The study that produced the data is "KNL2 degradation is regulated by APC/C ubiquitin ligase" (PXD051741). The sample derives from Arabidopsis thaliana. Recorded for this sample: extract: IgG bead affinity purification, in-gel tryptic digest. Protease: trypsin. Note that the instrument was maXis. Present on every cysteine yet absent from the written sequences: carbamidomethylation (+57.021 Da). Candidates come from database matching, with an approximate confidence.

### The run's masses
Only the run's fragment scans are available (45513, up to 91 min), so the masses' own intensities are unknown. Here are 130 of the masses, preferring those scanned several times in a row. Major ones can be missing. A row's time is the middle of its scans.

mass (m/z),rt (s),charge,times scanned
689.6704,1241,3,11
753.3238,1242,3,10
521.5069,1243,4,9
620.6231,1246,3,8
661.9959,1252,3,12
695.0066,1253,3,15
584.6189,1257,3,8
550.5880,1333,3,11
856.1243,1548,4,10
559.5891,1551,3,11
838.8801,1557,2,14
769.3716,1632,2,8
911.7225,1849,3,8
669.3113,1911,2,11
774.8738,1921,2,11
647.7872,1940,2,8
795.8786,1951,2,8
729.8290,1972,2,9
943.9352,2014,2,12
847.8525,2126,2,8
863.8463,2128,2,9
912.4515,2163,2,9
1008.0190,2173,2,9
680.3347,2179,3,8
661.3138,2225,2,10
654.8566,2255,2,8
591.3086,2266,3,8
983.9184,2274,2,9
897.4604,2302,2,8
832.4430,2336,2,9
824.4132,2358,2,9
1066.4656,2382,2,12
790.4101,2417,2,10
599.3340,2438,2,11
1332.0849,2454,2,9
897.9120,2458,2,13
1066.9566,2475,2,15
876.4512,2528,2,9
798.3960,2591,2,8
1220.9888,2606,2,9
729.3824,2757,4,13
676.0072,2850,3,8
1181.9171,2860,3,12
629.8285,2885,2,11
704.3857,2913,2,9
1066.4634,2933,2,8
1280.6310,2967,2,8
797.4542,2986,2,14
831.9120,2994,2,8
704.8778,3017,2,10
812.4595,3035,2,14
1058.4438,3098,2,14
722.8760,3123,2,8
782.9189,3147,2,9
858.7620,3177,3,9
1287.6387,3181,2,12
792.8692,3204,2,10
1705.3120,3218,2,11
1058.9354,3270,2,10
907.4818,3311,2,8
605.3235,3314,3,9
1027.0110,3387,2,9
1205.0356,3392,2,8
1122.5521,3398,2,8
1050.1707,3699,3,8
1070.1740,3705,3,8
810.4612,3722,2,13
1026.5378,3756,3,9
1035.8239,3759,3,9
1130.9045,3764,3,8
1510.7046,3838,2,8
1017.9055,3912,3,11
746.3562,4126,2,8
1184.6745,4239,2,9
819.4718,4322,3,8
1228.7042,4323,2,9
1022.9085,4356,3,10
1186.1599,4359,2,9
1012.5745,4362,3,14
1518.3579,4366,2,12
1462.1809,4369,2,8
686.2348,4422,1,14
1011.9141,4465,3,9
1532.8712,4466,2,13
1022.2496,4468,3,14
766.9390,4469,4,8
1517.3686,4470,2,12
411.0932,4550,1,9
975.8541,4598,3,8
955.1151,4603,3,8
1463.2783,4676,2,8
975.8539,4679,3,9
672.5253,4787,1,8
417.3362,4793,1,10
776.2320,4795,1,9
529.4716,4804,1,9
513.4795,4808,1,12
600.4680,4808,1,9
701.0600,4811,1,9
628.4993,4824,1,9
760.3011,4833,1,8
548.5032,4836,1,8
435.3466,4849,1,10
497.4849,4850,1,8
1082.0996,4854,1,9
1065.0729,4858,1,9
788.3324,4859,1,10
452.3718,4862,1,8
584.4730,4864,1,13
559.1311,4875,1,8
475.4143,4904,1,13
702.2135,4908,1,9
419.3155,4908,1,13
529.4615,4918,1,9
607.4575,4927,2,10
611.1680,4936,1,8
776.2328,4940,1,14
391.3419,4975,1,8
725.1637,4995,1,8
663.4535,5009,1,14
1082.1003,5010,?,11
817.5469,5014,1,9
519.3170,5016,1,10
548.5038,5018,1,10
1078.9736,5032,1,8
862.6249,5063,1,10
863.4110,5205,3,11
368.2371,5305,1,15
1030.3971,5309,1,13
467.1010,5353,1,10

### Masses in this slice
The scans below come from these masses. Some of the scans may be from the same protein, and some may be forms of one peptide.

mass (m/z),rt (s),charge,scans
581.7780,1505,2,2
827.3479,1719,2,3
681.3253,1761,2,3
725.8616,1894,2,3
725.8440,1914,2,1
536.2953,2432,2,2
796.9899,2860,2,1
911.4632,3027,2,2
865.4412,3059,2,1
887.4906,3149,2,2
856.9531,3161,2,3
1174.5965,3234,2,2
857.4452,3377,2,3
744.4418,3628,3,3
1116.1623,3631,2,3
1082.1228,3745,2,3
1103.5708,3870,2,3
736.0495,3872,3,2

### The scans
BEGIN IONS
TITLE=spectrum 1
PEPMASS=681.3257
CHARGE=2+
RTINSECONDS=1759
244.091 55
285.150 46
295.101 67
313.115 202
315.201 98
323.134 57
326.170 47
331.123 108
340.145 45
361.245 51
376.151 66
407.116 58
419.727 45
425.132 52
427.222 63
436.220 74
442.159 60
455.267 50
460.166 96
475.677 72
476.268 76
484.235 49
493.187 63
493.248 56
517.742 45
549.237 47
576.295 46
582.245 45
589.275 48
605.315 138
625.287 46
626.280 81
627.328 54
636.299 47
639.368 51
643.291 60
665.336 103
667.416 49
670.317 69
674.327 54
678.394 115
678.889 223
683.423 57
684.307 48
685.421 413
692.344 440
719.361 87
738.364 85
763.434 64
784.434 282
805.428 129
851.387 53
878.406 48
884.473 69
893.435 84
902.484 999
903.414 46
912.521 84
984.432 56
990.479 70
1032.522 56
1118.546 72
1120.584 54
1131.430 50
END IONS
What each peak is: 361.245 -> y3+; 476.268 -> y4+; 605.315 -> y5+; 692.344 -> y6+; 805.428 -> y7+; 902.484 -> y8+; 331.123 -> b3+; 460.166 -> b4+; 674.327 -> y6-H2O+; 884.473 -> y8-H2O+; 313.115 -> b3-H2O+; 442.159 -> b4-H2O+; 643.291 -> int. PISEDT
Best match: ESNEPISEDTLK
Confidence in the match: 0.99
Runners-up: none found
From: U-box domain-containing protein 13 (PUB13, Q9SNC6)

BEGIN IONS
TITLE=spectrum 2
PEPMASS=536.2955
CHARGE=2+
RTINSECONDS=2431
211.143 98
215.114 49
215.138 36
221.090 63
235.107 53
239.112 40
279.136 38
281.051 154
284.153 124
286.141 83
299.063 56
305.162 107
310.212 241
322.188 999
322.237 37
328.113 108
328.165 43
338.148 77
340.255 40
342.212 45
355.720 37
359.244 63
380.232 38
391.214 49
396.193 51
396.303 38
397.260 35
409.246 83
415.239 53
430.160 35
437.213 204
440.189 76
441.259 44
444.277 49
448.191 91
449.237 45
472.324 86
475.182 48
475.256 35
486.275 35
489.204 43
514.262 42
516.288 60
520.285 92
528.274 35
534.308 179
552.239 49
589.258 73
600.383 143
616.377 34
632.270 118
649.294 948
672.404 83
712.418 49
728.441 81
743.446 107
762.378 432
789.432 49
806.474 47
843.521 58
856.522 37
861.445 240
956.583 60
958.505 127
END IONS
What each peak is: 322.188 -> y2+; 437.213 -> y3+; 552.239 -> y4+; 649.294 -> y5+; 762.378 -> y6+; 861.445 -> y7+; 958.505 -> y8+; 211.143 -> b2+; 310.212 -> b3+; 305.162 -> y2-NH3+; 632.270 -> y5-NH3+; 328.113 -> int. PDD; 475.182 -> int. PDDF
Best match: IPVIPDDFR
Confidence in the match: 0.99
Runners-up: none found
From: U-box domain-containing protein 13 (PUB13, Q9SNC6)

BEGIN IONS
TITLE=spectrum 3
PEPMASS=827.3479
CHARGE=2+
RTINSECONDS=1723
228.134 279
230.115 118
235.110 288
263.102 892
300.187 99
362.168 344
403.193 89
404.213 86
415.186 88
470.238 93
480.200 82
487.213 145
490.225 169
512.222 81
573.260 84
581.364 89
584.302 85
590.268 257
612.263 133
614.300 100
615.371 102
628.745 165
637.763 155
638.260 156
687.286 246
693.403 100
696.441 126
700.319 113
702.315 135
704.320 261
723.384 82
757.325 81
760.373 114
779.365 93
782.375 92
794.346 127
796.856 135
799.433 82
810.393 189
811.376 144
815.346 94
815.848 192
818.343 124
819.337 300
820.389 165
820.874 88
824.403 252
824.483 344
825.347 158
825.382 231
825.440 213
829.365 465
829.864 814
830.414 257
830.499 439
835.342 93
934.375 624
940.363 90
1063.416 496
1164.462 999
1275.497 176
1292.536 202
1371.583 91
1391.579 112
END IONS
What each peak is: 404.213 -> y3+; 590.268 -> y5+; 704.320 -> y6+; 819.337 -> y7+; 934.375 -> y8+; 1063.416 -> y9+; 1164.462 -> y10+; 1292.536 -> y11+; 1391.579 -> y12+; 263.102 -> b2+; 362.168 -> b3+; 490.225 -> b4+; 835.342 -> b7+; 687.286 -> y6-NH3+; 1275.497 -> y11-NH3+; 637.763 -> y11-H2O++; 638.260 -> y11-NH3++; 573.260 -> b5-H2O+; 702.315 -> b6-H2O+; 235.110 -> a2+; 818.343 -> precursor-H2O++; 228.134 -> int. VQ
Best match: DFVQTEDDNGEEQK
Confidence in the match: 0.99
Runners-up: none found
From: U-box domain-containing protein 13 (PUB13, Q9SNC6)

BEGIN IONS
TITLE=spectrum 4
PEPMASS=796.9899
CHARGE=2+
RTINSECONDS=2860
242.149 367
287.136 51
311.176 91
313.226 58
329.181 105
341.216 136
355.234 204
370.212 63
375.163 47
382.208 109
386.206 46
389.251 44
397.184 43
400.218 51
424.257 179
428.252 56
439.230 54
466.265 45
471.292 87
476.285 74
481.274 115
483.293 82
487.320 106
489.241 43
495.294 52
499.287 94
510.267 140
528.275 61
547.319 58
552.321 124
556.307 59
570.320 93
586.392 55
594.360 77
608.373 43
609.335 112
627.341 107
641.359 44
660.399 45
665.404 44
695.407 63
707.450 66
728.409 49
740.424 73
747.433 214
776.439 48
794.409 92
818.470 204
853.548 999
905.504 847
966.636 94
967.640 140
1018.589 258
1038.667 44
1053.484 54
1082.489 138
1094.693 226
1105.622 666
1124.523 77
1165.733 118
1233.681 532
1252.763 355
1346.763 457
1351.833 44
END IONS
What each peak is: 487.320 -> y4+; 586.392 -> y5+; 853.548 -> y8+; 966.636 -> y9+; 1094.693 -> y11+; 1165.733 -> y12+; 1252.763 -> y13+; 1351.833 -> y14+; 242.149 -> b3+; 341.216 -> b4+; 428.252 -> b5+; 499.287 -> b6+; 556.307 -> b7+; 627.341 -> b8+; 740.424 -> b9+; 481.274 -> b6-H2O+; 609.335 -> b8-H2O+; 313.226 -> a4+; 471.292 -> a6+; 287.136 -> int. SAGA; 495.294 -> int. PGIVQ; 594.360 -> int. PGIVQV
Best match: GAIVSAGAIPGIVQVLK
Confidence in the match: 0.99
Runners-up: none found
From: U-box domain-containing protein 13 (PUB13, Q9SNC6)

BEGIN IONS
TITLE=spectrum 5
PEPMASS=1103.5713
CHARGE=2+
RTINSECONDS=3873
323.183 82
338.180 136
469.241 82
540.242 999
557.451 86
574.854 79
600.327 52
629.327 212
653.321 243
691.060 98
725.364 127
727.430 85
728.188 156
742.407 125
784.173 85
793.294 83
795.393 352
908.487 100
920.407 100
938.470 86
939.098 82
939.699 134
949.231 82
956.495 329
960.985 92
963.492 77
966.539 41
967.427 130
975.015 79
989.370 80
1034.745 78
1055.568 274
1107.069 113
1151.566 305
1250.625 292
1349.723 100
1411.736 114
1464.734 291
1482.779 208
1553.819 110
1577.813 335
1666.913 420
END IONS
What each peak is: 338.180 -> y2+; 540.242 -> y4+; 653.321 -> y5+; 795.393 -> y7+; 908.487 -> y8+; 1151.566 -> y10+; 1250.625 -> y11+; 1349.723 -> y12+; 1464.734 -> y13+; 1577.813 -> y14+; 629.327 -> b7+; 742.407 -> b8+; 956.495 -> b10+; 1055.568 -> b11+; 1411.736 -> b14+; 1482.779 -> b15+; 1553.819 -> b16+; 1666.913 -> b17+
Best match: ASAAQSLIDVVNEIAAISDYR
Confidence in the match: 0.99
Runners-up: none found
From: U-box domain-containing protein 13 (PUB13, Q9SNC6)

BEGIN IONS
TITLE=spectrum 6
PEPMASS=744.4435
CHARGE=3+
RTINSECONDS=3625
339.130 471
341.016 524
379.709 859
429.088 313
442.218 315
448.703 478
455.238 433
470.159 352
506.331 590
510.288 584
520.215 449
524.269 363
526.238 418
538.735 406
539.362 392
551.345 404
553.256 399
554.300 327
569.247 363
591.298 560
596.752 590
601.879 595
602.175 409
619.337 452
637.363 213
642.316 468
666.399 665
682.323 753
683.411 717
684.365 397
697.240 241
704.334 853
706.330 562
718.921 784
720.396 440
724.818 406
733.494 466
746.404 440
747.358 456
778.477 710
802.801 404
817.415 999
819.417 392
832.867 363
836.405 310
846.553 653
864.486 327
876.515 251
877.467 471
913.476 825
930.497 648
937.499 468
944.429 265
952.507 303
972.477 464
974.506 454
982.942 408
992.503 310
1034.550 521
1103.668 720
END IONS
What each peak is: 704.334 -> y6+; 817.415 -> y7+; 930.497 -> y8+; 683.411 -> b8+; 1103.668 -> b12+; 913.476 -> y8-NH3+; 778.477 -> b9-H2O+
Best match: VTIGALGAIPPLVVLLNEGTQR
Confidence in the match: 0.60
Runners-up: none found
From: U-box domain-containing protein 13 (PUB13, Q9SNC6), if the peptide is right

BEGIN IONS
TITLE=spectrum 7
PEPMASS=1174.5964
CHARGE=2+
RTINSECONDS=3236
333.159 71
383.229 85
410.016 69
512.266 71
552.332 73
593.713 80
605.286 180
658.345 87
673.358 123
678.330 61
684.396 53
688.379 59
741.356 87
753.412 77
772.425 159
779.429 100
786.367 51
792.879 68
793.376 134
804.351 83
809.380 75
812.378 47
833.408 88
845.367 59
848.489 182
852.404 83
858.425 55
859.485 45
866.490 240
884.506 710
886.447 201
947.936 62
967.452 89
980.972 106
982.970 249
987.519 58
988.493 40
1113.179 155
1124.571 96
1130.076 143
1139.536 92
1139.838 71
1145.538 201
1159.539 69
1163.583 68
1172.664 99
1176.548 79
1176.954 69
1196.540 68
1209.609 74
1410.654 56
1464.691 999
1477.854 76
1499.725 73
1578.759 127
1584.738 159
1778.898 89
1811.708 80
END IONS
What each peak is: 605.286 -> y5+; 833.408 -> y7+; 1464.691 -> y12+; 658.345 -> b6+; 884.506 -> b8+; 980.972 -> y17-NH3++; 753.412 -> b7-H2O+; 866.490 -> b8-H2O+
Best match: LEQSLSLIPYEELDISDEVR
Confidence in the match: 0.60
Runners-up: none found
From: a variant or close relative of U-box domain-containing protein 13 (PUB13, Q9SNC6), if the peptide is right

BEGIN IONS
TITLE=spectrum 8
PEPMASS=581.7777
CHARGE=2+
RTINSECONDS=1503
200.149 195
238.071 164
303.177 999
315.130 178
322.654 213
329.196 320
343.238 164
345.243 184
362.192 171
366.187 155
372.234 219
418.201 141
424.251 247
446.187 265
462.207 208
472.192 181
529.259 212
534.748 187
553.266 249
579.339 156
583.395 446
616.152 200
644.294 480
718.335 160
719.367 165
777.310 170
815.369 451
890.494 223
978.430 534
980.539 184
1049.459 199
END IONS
What each peak is: 303.177 -> y2+; 418.201 -> y3+; 644.294 -> y5+; 322.654 -> y5++; 815.369 -> y7+; 978.430 -> y8+; 1049.459 -> y9+
Best match: LAYGNPEDQR
Confidence in the match: 0.99
Runners-up: none found
From: U-box domain-containing protein 13 (PUB13, Q9SNC6)

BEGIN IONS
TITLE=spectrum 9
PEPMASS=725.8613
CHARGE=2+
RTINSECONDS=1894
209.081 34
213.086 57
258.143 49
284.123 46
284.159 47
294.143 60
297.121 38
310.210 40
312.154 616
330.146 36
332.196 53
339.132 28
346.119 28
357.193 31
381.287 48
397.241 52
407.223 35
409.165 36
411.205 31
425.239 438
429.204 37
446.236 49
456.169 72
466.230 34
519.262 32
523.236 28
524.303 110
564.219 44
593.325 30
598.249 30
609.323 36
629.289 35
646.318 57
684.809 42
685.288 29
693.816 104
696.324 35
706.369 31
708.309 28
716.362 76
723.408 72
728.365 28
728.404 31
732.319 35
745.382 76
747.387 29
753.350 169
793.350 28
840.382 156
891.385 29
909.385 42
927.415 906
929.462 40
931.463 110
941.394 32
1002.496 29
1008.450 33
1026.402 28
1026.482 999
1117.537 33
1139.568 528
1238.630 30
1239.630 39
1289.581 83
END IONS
What each peak is: 696.324 -> y5+; 753.350 -> y6+; 840.382 -> y7+; 927.415 -> y8+; 1026.482 -> y9+; 1139.568 -> y10+; 1238.630 -> y11+; 213.086 -> b2+; 312.154 -> b3+; 425.239 -> b4+; 524.303 -> b5+; 294.143 -> b3-H2O+; 407.223 -> b4-H2O+; 593.325 -> b6-H2O+; 284.159 -> a3+; 397.241 -> a4+; 310.210 -> int. PVI; 1239.630 -> y11+ isotope
Best match: DPVIVSSGQTYER
Confidence in the match: 0.99
Runners-up: none found
From: U-box domain-containing protein 13 (PUB13, Q9SNC6) (or a close relative)

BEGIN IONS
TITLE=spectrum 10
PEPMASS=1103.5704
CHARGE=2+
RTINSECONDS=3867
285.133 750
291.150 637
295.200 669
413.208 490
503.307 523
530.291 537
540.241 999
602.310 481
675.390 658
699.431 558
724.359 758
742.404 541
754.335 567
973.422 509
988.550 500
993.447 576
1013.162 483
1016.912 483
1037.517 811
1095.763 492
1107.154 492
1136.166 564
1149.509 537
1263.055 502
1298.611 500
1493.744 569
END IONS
What each peak is: 540.241 -> y4+; 724.359 -> y6+; 1037.517 -> y9+; 742.404 -> b8+
Best match: ASAAQSLIDVVNEIAAISDYR
Confidence in the match: 0.60
Runners-up: none found
From: U-box domain-containing protein 13 (PUB13, Q9SNC6), if the peptide is right

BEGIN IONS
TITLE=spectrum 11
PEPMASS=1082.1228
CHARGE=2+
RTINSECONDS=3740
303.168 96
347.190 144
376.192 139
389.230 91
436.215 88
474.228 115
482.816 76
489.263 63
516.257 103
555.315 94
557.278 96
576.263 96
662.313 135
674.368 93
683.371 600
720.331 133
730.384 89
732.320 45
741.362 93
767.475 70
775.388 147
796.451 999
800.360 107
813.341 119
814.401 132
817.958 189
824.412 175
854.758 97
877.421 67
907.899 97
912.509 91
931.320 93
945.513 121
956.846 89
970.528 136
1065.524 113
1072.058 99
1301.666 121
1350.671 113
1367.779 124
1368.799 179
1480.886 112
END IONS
What each peak is: 474.228 -> y4+; 662.313 -> y6+; 775.388 -> y7+; 945.513 -> y9+; 1367.779 -> y13+; 1480.886 -> y14+; 555.315 -> b6+; 683.371 -> b8+; 796.451 -> b9+; 557.278 -> y5-H2O+
Best match: VAIAEAGAIPLLVGLLSTPDSR
Confidence in the match: 0.90
Runners-up: none found
From: U-box domain-containing protein 13 (PUB13, Q9SNC6)

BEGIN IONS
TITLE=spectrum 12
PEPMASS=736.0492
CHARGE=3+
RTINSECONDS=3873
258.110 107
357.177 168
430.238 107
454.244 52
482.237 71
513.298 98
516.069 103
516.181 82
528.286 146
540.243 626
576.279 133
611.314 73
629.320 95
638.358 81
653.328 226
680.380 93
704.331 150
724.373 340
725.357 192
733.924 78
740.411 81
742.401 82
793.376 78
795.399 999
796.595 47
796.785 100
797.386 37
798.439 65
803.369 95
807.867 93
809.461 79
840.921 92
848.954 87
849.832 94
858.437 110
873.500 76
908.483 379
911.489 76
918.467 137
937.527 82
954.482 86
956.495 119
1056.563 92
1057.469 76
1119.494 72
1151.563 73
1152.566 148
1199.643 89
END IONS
The same neutral mass as scan 5, at another charge and at about the same time. The peaks in common include scan 5's b7+, b8+, b10+, y4+, y5+, y7+, y8+ and y10+.
What each peak is: 540.243 -> y4+; 653.328 -> y5+; 724.373 -> y6+; 795.399 -> y7+; 908.483 -> y8+; 1151.563 -> y10+; 576.279 -> y10++; 629.320 -> b7+; 742.401 -> b8+; 956.495 -> b10+; 611.314 -> b7-H2O+; 357.177 -> int. NEI
Best match: ASAAQSLIDVVNEIAAISDYR
Confidence in the match: 0.90
Runners-up: none found
From: U-box domain-containing protein 13 (PUB13, Q9SNC6)

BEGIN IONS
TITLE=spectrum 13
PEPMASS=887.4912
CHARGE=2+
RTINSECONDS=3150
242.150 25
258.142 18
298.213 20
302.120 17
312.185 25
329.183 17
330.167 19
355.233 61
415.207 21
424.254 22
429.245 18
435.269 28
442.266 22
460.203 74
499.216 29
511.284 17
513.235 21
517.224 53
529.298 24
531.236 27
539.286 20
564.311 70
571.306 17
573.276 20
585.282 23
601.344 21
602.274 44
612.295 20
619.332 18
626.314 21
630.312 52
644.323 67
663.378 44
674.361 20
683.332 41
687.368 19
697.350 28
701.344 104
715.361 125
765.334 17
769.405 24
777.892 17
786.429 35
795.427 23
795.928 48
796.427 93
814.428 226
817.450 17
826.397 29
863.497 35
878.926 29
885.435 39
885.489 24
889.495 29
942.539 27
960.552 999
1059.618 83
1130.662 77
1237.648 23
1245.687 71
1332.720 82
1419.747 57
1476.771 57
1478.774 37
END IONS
What each peak is: 435.269 -> y3+; 564.311 -> y4+; 663.378 -> y5+; 863.497 -> y7+; 960.552 -> y8+; 1059.618 -> y9+; 1130.662 -> y10+; 1245.687 -> y11+; 1332.720 -> y12+; 1419.747 -> y13+; 1476.771 -> y14+; 795.427 -> y15++; 298.213 -> b3+; 355.233 -> b4+; 442.266 -> b5+; 529.298 -> b6+; 644.323 -> b7+; 715.361 -> b8+; 814.428 -> b9+; 942.539 -> y8-H2O+; 786.429 -> y15-H2O++; 424.254 -> b5-H2O+; 511.284 -> b6-H2O+; 626.314 -> b7-H2O+; 697.350 -> b8-H2O+; 796.427 -> b9-H2O+; 687.368 -> a8+; 258.142 -> int. IGS
Best match: AIIGSSDAVPSLVEFIR
Confidence in the match: 0.99
Runners-up: none found
From: U-box domain-containing protein 13 (PUB13, Q9SNC6)

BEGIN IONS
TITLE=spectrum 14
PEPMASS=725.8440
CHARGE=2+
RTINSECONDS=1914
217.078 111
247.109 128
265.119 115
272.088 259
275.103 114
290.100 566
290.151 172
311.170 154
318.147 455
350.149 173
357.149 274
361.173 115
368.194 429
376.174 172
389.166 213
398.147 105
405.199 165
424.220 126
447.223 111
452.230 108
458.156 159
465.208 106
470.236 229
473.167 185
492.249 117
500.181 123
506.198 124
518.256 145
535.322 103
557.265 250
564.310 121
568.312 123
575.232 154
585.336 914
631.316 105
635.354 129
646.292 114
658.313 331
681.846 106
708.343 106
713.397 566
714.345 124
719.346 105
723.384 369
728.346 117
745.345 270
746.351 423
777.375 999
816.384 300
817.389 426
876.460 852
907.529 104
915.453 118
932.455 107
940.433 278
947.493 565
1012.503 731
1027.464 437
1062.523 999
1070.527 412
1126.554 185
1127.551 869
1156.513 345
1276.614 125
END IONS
What each peak is: 585.336 -> y5+; 713.397 -> y6+; 876.460 -> y7+; 947.493 -> y8+; 1062.523 -> y9+; 1276.614 -> y11+; 290.100 -> b3+; 389.166 -> b4+; 575.232 -> b6+; 568.312 -> y5-NH3+; 272.088 -> b3-H2O+; 361.173 -> a4+
Best match: SSDVDAYQPALER
Confidence in the match: 0.99
Runners-up: none found
From: a variant or close relative of U-box domain-containing protein 13 (PUB13, Q9SNC6)
Probable second peptide in the scan: EYESYGDITESR, charge 2, m/z 724.81; its peaks: 777.375 -> y7+; 940.433 -> y8+; 1027.464 -> y9+; 1156.513 -> y10+

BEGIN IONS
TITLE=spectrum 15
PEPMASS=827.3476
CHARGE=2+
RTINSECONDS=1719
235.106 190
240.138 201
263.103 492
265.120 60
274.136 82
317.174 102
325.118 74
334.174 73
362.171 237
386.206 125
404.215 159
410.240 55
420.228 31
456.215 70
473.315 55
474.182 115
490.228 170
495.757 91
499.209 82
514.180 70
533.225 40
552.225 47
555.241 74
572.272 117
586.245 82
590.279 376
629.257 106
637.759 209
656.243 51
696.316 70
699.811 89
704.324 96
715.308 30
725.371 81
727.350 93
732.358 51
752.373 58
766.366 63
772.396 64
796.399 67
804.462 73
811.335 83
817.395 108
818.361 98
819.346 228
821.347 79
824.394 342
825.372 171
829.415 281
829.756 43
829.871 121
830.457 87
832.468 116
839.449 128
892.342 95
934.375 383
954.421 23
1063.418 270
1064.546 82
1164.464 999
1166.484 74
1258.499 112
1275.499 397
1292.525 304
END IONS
Same precursor as scan 3 and at about the same time. The peaks in common include that scan's y3+, y5+, y6+, y7+, y8+, y9+, y10+ and y11+.
What each peak is: 404.215 -> y3+; 590.279 -> y5+; 704.324 -> y6+; 819.346 -> y7+; 934.375 -> y8+; 1063.418 -> y9+; 1164.464 -> y10+; 1292.525 -> y11+; 263.103 -> b2+; 362.171 -> b3+; 490.228 -> b4+; 386.206 -> y3-H2O+; 572.272 -> y5-H2O+; 1275.499 -> y11-NH3+; 637.759 -> y11-H2O++; 235.106 -> a2+; 334.174 -> a3+; 474.182 -> int. QTED
Best match: DFVQTEDDNGEEQK
Confidence in the match: 0.99
Runners-up: none found
From: U-box domain-containing protein 13 (PUB13, Q9SNC6)

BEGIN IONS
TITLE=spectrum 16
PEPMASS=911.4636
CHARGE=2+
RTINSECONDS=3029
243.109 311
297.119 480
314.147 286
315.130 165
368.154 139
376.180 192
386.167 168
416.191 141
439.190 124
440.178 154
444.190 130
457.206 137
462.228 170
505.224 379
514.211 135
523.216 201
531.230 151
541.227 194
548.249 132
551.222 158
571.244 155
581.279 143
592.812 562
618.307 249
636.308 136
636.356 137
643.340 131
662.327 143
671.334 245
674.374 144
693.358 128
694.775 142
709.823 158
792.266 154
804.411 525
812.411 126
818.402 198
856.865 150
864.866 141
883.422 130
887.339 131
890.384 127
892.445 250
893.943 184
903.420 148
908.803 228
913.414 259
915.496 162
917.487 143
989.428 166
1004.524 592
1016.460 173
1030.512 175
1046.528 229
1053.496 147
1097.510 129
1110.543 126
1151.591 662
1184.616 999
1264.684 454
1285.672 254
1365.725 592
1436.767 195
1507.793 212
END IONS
What each peak is: 505.224 -> y4+; 618.307 -> y5+; 804.411 -> y7+; 917.487 -> y8+; 1004.524 -> y9+; 1151.591 -> y10+; 1264.684 -> y11+; 1365.725 -> y12+; 1436.767 -> y13+; 1507.793 -> y14+; 315.130 -> b3+; 386.167 -> b4+; 457.206 -> b5+; 671.334 -> b7+; 818.402 -> b8+; 297.119 -> b3-H2O+; 368.154 -> b4-H2O+; 439.190 -> b5-H2O+; 440.178 -> b5-NH3+; 541.227 -> b6-NH3+; 643.340 -> a7+
Best match: ENAAATLFSLSVIDENK
Confidence in the match: 0.99
Runners-up: none found
From: U-box domain-containing protein 13 (PUB13, Q9SNC6) (or a close relative)
Probable second peptide in the scan: GNAAFSSGDFDSAVNHFTDAINLTPTNHVLFSNR, charge 4, m/z 909.93; its peaks: 243.109 -> b3+; 314.147 -> b4+; 548.249 -> b6+; 1184.616 -> y10+

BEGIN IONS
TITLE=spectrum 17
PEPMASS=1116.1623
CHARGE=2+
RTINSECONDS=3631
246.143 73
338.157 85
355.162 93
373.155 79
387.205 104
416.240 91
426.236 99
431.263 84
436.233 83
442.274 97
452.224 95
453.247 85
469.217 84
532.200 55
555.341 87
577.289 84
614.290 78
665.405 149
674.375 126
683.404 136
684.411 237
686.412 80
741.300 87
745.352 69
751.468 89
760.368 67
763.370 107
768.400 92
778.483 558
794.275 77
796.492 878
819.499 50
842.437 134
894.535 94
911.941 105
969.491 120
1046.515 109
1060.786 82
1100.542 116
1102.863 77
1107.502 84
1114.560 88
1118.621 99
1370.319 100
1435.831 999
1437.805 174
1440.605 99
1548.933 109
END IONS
What each peak is: 1435.831 -> y13+; 1548.933 -> y14+; 442.274 -> b5+; 555.341 -> b6+; 683.404 -> b8+; 796.492 -> b9+; 387.205 -> y3-NH3+; 665.405 -> b8-H2O+; 778.483 -> b9-H2O+
Best match: VTIGALGAIPPLVVLLNEGTQR
Confidence in the match: 0.60
Runners-up: none found
From: U-box domain-containing protein 13 (PUB13, Q9SNC6), if the peptide is right

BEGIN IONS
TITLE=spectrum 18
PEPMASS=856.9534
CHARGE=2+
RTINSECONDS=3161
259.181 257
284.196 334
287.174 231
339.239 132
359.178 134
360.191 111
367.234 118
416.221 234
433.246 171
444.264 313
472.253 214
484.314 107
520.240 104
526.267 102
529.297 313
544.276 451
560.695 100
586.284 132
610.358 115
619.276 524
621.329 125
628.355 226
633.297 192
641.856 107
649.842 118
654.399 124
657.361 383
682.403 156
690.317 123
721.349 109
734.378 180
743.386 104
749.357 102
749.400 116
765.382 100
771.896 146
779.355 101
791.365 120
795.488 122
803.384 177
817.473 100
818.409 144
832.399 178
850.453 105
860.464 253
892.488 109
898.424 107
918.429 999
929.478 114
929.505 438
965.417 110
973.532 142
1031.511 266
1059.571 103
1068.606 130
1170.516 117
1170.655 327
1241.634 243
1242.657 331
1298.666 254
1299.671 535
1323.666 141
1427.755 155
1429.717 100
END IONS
What each peak is: 619.276 -> y6+; 690.317 -> y7+; 918.429 -> y9+; 1031.511 -> y10+; 1241.634 -> y12+; 621.329 -> y12++; 1298.666 -> y13+; 649.842 -> y13++; 1429.717 -> y14+; 771.896 -> y15++; 284.196 -> b3+; 472.253 -> b5+; 682.403 -> b7+; 795.488 -> b8+; 892.488 -> b9-H2O+; 444.264 -> a5+; 654.399 -> a7+
Best match: LGLMGPLIDLAGNGTDR
Confidence in the match: 0.99
Runners-up: none found
From: U-box domain-containing protein 13 (PUB13, Q9SNC6)

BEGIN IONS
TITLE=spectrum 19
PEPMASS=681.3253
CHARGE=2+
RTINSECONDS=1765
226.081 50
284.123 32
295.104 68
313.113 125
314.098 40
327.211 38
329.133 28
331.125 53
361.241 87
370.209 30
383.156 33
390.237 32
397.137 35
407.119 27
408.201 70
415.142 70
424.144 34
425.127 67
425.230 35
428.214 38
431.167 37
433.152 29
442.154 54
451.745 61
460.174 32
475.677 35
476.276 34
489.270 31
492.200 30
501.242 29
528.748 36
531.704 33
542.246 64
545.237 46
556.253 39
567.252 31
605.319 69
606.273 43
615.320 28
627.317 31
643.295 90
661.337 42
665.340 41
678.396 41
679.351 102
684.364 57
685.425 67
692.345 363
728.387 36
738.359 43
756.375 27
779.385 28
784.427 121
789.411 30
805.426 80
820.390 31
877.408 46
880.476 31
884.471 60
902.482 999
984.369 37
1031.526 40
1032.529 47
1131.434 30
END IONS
Same precursor as scan 1 and at about the same time. Shared peaks include scan 1's b3+, b4+, y3+, y4+, y5+, y6+, y7+ and y8+.
What each peak is: 361.241 -> y3+; 476.276 -> y4+; 605.319 -> y5+; 692.345 -> y6+; 805.426 -> y7+; 902.482 -> y8+; 451.745 -> y8++; 1031.526 -> y9+; 331.125 -> b3+; 460.174 -> b4+; 884.471 -> y8-H2O+; 313.113 -> b3-H2O+; 314.098 -> b3-NH3+; 442.154 -> b4-H2O+; 984.369 -> b9-NH3+; 542.246 -> int. PISED; 643.295 -> int. PISEDT; 1032.529 -> y9+ isotope
Best match: ESNEPISEDTLK
Confidence in the match: 0.99
Runners-up: none found
From: U-box domain-containing protein 13 (PUB13, Q9SNC6)

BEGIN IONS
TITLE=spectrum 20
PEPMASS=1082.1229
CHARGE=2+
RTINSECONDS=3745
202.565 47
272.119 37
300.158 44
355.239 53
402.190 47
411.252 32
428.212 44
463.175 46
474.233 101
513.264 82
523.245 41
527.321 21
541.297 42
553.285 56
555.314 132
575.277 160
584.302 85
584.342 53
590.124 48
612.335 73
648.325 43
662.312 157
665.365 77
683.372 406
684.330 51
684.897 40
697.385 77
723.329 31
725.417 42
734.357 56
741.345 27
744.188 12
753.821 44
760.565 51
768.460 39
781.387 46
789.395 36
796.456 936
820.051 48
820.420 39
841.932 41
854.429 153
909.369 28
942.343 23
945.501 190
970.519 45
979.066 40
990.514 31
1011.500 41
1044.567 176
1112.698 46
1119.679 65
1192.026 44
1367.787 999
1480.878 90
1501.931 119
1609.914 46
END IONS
Same precursor as scan 11 and at about the same time. Recurring here: scan 11's b6+, b8+, b9+, y4+, y6+, y9+, y13+ and y14+.
What each peak is: 474.233 -> y4+; 575.277 -> y5+; 662.312 -> y6+; 945.501 -> y9+; 1044.567 -> y10+; 1367.787 -> y13+; 1480.878 -> y14+; 355.239 -> b4+; 555.314 -> b6+; 612.335 -> b7+; 683.372 -> b8+; 796.456 -> b9+; 1119.679 -> b12+; 1501.931 -> b16+; 665.365 -> b8-H2O+; 527.321 -> a6+; 584.342 -> a7+; 768.460 -> a9+
Best match: VAIAEAGAIPLLVGLLSTPDSR
Confidence in the match: 0.90
Runners-up: none found
From: U-box domain-containing protein 13 (PUB13, Q9SNC6)

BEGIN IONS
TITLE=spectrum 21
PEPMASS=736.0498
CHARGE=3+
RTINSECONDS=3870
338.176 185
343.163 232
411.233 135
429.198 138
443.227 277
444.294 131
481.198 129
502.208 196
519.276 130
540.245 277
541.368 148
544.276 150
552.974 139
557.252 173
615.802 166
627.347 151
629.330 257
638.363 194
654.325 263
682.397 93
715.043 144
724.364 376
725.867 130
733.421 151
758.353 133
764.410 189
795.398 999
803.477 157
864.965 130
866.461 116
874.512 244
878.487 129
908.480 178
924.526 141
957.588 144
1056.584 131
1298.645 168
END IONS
Same neutral mass as scan 5, at another charge and at about the same time. Shared peaks include that scan's b7+, y2+, y4+, y7+ and y8+.
What each peak is: 338.176 -> y2+; 540.245 -> y4+; 724.364 -> y6+; 795.398 -> y7+; 908.480 -> y8+; 519.276 -> y9++; 629.330 -> b7+; 1298.645 -> b13+; 343.163 -> int. VNE
Best match: ASAAQSLIDVVNEIAAISDYR
Confidence in the match: 0.90
Runners-up: none found
From: U-box domain-containing protein 13 (PUB13, Q9SNC6)

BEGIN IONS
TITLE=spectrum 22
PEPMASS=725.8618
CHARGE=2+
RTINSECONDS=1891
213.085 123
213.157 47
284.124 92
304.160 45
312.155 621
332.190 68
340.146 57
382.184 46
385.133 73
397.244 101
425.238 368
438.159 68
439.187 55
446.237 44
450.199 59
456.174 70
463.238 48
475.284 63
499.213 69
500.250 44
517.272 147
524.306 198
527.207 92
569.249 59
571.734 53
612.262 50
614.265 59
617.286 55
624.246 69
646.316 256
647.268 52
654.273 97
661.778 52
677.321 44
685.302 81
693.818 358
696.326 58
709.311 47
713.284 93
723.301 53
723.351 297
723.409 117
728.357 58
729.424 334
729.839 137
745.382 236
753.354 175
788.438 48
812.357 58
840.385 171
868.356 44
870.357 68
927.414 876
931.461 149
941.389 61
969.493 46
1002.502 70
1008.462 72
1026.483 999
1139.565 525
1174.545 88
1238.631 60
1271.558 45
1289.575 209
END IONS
The same precursor as scan 9 and at about the same time. Recurring here: scan 9's b5+, y5+, y6+, y7+, y8+, y9+, y10+ and y11+.
What each peak is: 304.160 -> y2+; 696.326 -> y5+; 753.354 -> y6+; 840.385 -> y7+; 927.414 -> y8+; 1026.483 -> y9+; 1139.565 -> y10+; 1238.631 -> y11+; 213.085 -> b2+; 312.155 -> b3+; 425.238 -> b4+; 524.306 -> b5+; 450.199 -> y3-NH3+; 1008.462 -> y9-H2O+; 397.244 -> a4+; 213.157 -> int. VI
Best match: DPVIVSSGQTYER
Confidence in the match: 0.99
Runners-up: none found
From: U-box domain-containing protein 13 (PUB13, Q9SNC6) (or a close relative)

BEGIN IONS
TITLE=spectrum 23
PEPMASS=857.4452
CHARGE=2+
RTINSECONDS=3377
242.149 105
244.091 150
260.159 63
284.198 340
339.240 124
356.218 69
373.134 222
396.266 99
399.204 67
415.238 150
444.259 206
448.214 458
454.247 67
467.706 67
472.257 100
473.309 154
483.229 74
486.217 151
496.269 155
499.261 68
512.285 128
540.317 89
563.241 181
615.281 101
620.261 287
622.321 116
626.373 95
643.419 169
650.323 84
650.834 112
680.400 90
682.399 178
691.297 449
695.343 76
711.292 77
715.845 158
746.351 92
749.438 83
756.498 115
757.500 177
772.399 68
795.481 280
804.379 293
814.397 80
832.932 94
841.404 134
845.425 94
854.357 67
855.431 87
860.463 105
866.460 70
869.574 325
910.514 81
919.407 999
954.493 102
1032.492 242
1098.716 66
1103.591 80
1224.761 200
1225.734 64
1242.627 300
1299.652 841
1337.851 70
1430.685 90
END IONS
Against scan 18, the neutral mass is about 0.98 Da heavier. The peaks in common include that scan's b3+, b5+, b7+ and b8+. Shifted by that mass: that scan's y6+ to 620.261, y7+ to 691.297, y9+ to 919.407, y10+ to 1032.492, y12+ to 1242.627.
What each peak is: 448.214 -> y4+; 563.241 -> y5+; 620.261 -> y6+; 691.297 -> y7+; 804.379 -> y8+; 919.407 -> y9+; 1032.492 -> y10+; 1242.627 -> y12+; 1299.652 -> y13+; 650.323 -> y13++; 1430.685 -> y14+; 715.845 -> y14++; 772.399 -> y15++; 284.198 -> b3+; 415.238 -> b4+; 472.257 -> b5+; 682.399 -> b7+; 795.481 -> b8+; 910.514 -> b9+; 454.247 -> b5-H2O+; 444.259 -> a5+; 242.149 -> int. LAG; 244.091 -> int. AGN[Deamidated]; 399.204 -> int. LMGP
Best match: LGLMGPLIDLAGN[Deamidated]GTDR
Confidence in the match: 0.99
Runners-up: none found
From: U-box domain-containing protein 13 (PUB13, Q9SNC6)

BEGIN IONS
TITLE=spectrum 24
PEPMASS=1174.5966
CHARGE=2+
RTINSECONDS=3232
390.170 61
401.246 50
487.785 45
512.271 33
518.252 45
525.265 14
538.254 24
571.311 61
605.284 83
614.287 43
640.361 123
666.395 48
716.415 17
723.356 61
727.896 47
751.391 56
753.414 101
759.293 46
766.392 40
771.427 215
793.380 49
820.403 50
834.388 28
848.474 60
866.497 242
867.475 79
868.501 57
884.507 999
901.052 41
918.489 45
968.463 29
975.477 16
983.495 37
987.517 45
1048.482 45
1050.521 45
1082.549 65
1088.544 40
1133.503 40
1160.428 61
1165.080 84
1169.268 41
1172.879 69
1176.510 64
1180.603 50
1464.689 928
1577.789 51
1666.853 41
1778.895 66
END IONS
What each peak is: 518.252 -> y4+; 605.284 -> y5+; 1464.689 -> y12+; 1577.789 -> y13+; 571.311 -> b5+; 771.427 -> b7+; 884.507 -> b8+; 753.414 -> b7-H2O+; 866.497 -> b8-H2O+; 867.475 -> b8-NH3+; 390.170 -> int. PYE
Best match: LEQSLSLIPYEELDISDEVR
Confidence in the match: 0.90
Runners-up: none found
From: a variant or close relative of U-box domain-containing protein 13 (PUB13, Q9SNC6)

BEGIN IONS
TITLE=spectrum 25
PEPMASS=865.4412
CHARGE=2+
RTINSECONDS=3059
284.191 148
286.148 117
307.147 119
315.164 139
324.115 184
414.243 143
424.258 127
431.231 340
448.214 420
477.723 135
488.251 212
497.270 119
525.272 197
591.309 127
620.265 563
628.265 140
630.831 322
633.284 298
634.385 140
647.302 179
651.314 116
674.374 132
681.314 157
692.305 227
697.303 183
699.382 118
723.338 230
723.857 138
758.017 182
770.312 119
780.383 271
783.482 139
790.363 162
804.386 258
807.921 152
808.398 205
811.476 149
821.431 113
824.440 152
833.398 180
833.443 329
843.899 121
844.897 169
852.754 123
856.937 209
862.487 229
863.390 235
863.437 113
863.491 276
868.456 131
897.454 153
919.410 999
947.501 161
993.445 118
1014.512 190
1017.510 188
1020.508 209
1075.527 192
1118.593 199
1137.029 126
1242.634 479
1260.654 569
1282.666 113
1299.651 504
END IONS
Compared with scan 23, this peptide measures about 15.99 Da heavier. Shared peaks include that scan's b3+, y4+, y6+, y8+, y9+, y12+ and y13+. Moved by the same mass, divided by the ion's charge: scan 23's b4+ to 431.231, b5+ to 488.251, b8+ to 811.476, y14++ to 723.857, y15++ to 780.383.
What each peak is: 448.214 -> y4+; 620.265 -> y6+; 804.386 -> y8+; 919.410 -> y9+; 1242.634 -> y12+; 1299.651 -> y13+; 723.857 -> y14++; 780.383 -> y15++; 284.191 -> b3+; 431.231 -> b4+; 488.251 -> b5+; 811.476 -> b8+; 1282.666 -> b13+; 783.482 -> a8+; 833.443 -> precursor-CH4SO++; 856.937 -> precursor-NH3++
Best match: LGLM[Oxidation]GPLIDLAGN[Deamidated]GTDR
Confidence in the match: 0.99
Runners-up: none found
From: U-box domain-containing protein 13 (PUB13, Q9SNC6)

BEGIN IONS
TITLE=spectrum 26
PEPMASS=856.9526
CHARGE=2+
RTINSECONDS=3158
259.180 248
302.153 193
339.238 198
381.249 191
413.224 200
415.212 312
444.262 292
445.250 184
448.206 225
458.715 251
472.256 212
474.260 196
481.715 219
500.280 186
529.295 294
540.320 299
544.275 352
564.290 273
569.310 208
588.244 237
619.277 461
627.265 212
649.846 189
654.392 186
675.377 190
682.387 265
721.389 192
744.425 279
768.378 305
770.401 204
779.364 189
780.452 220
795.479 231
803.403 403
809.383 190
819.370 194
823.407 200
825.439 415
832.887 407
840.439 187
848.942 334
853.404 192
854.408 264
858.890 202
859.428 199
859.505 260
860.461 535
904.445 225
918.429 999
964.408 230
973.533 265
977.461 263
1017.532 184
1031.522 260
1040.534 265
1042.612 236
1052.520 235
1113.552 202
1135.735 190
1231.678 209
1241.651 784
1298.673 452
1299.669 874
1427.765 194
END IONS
The same precursor as scan 18 and at about the same time. Recurring here: that scan's b7+, b8+, y6+, y9+, y10+, y12+, y13+ and y13++.
What each peak is: 619.277 -> y6+; 803.403 -> y8+; 918.429 -> y9+; 1031.522 -> y10+; 1241.651 -> y12+; 1298.673 -> y13+; 649.846 -> y13++; 472.256 -> b5+; 569.310 -> b6+; 682.387 -> b7+; 795.479 -> b8+; 564.290 -> y11-NH3++; 444.262 -> a5+; 302.153 -> int. GLM; 381.249 -> int. GPLI
Best match: LGLMGPLIDLAGNGTDR
Confidence in the match: 0.90
Runners-up: none found
From: U-box domain-containing protein 13 (PUB13, Q9SNC6)

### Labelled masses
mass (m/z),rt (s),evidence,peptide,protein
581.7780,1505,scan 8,LAYGNPEDQR,PUB13
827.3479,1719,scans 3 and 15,DFVQTEDDNGEEQK,PUB13
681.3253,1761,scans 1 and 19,ESNEPISEDTLK,PUB13
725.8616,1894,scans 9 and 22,DPVIVSSGQTYER,PUB13 (or a close relative)
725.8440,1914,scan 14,SSDVDAYQPALER,a variant or close relative of PUB13
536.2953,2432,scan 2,IPVIPDDFR,PUB13
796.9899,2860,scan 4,GAIVSAGAIPGIVQVLK,PUB13
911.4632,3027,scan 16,ENAAATLFSLSVIDENK,PUB13 (or a close relative)
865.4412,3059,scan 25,LGLM[Oxidation]GPLIDLAGN[Deamidated]GTDR,PUB13
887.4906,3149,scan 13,AIIGSSDAVPSLVEFIR,PUB13
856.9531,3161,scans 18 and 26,LGLMGPLIDLAGNGTDR,PUB13
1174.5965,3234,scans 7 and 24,LEQSLSLIPYEELDISDEVR,a variant or close relative of PUB13
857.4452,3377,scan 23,LGLMGPLIDLAGN[Deamidated]GTDR,PUB13
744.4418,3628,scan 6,VTIGALGAIPPLVVLLNEGTQR (uncertain),"PUB13, if the peptide is right"
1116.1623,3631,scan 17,VTIGALGAIPPLVVLLNEGTQR (uncertain),"PUB13, if the peptide is right"
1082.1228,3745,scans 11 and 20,VAIAEAGAIPLLVGLLSTPDSR,PUB13
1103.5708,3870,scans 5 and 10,ASAAQSLIDVVNEIAAISDYR,PUB13
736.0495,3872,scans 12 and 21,ASAAQSLIDVVNEIAAISDYR,PUB13

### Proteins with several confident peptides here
- Scans 1, 2, 3, 4, 5, 8, 9, 11, 12, 13, 14, 15, 16, 18, 19, 20, 21, 22, 23, 24, 25 and 26: 13 peptides of U-box domain-containing protein 13 (PUB13, Q9SNC6) or of its close relatives. Scans 6, 7, 10 and 17 may belong here too.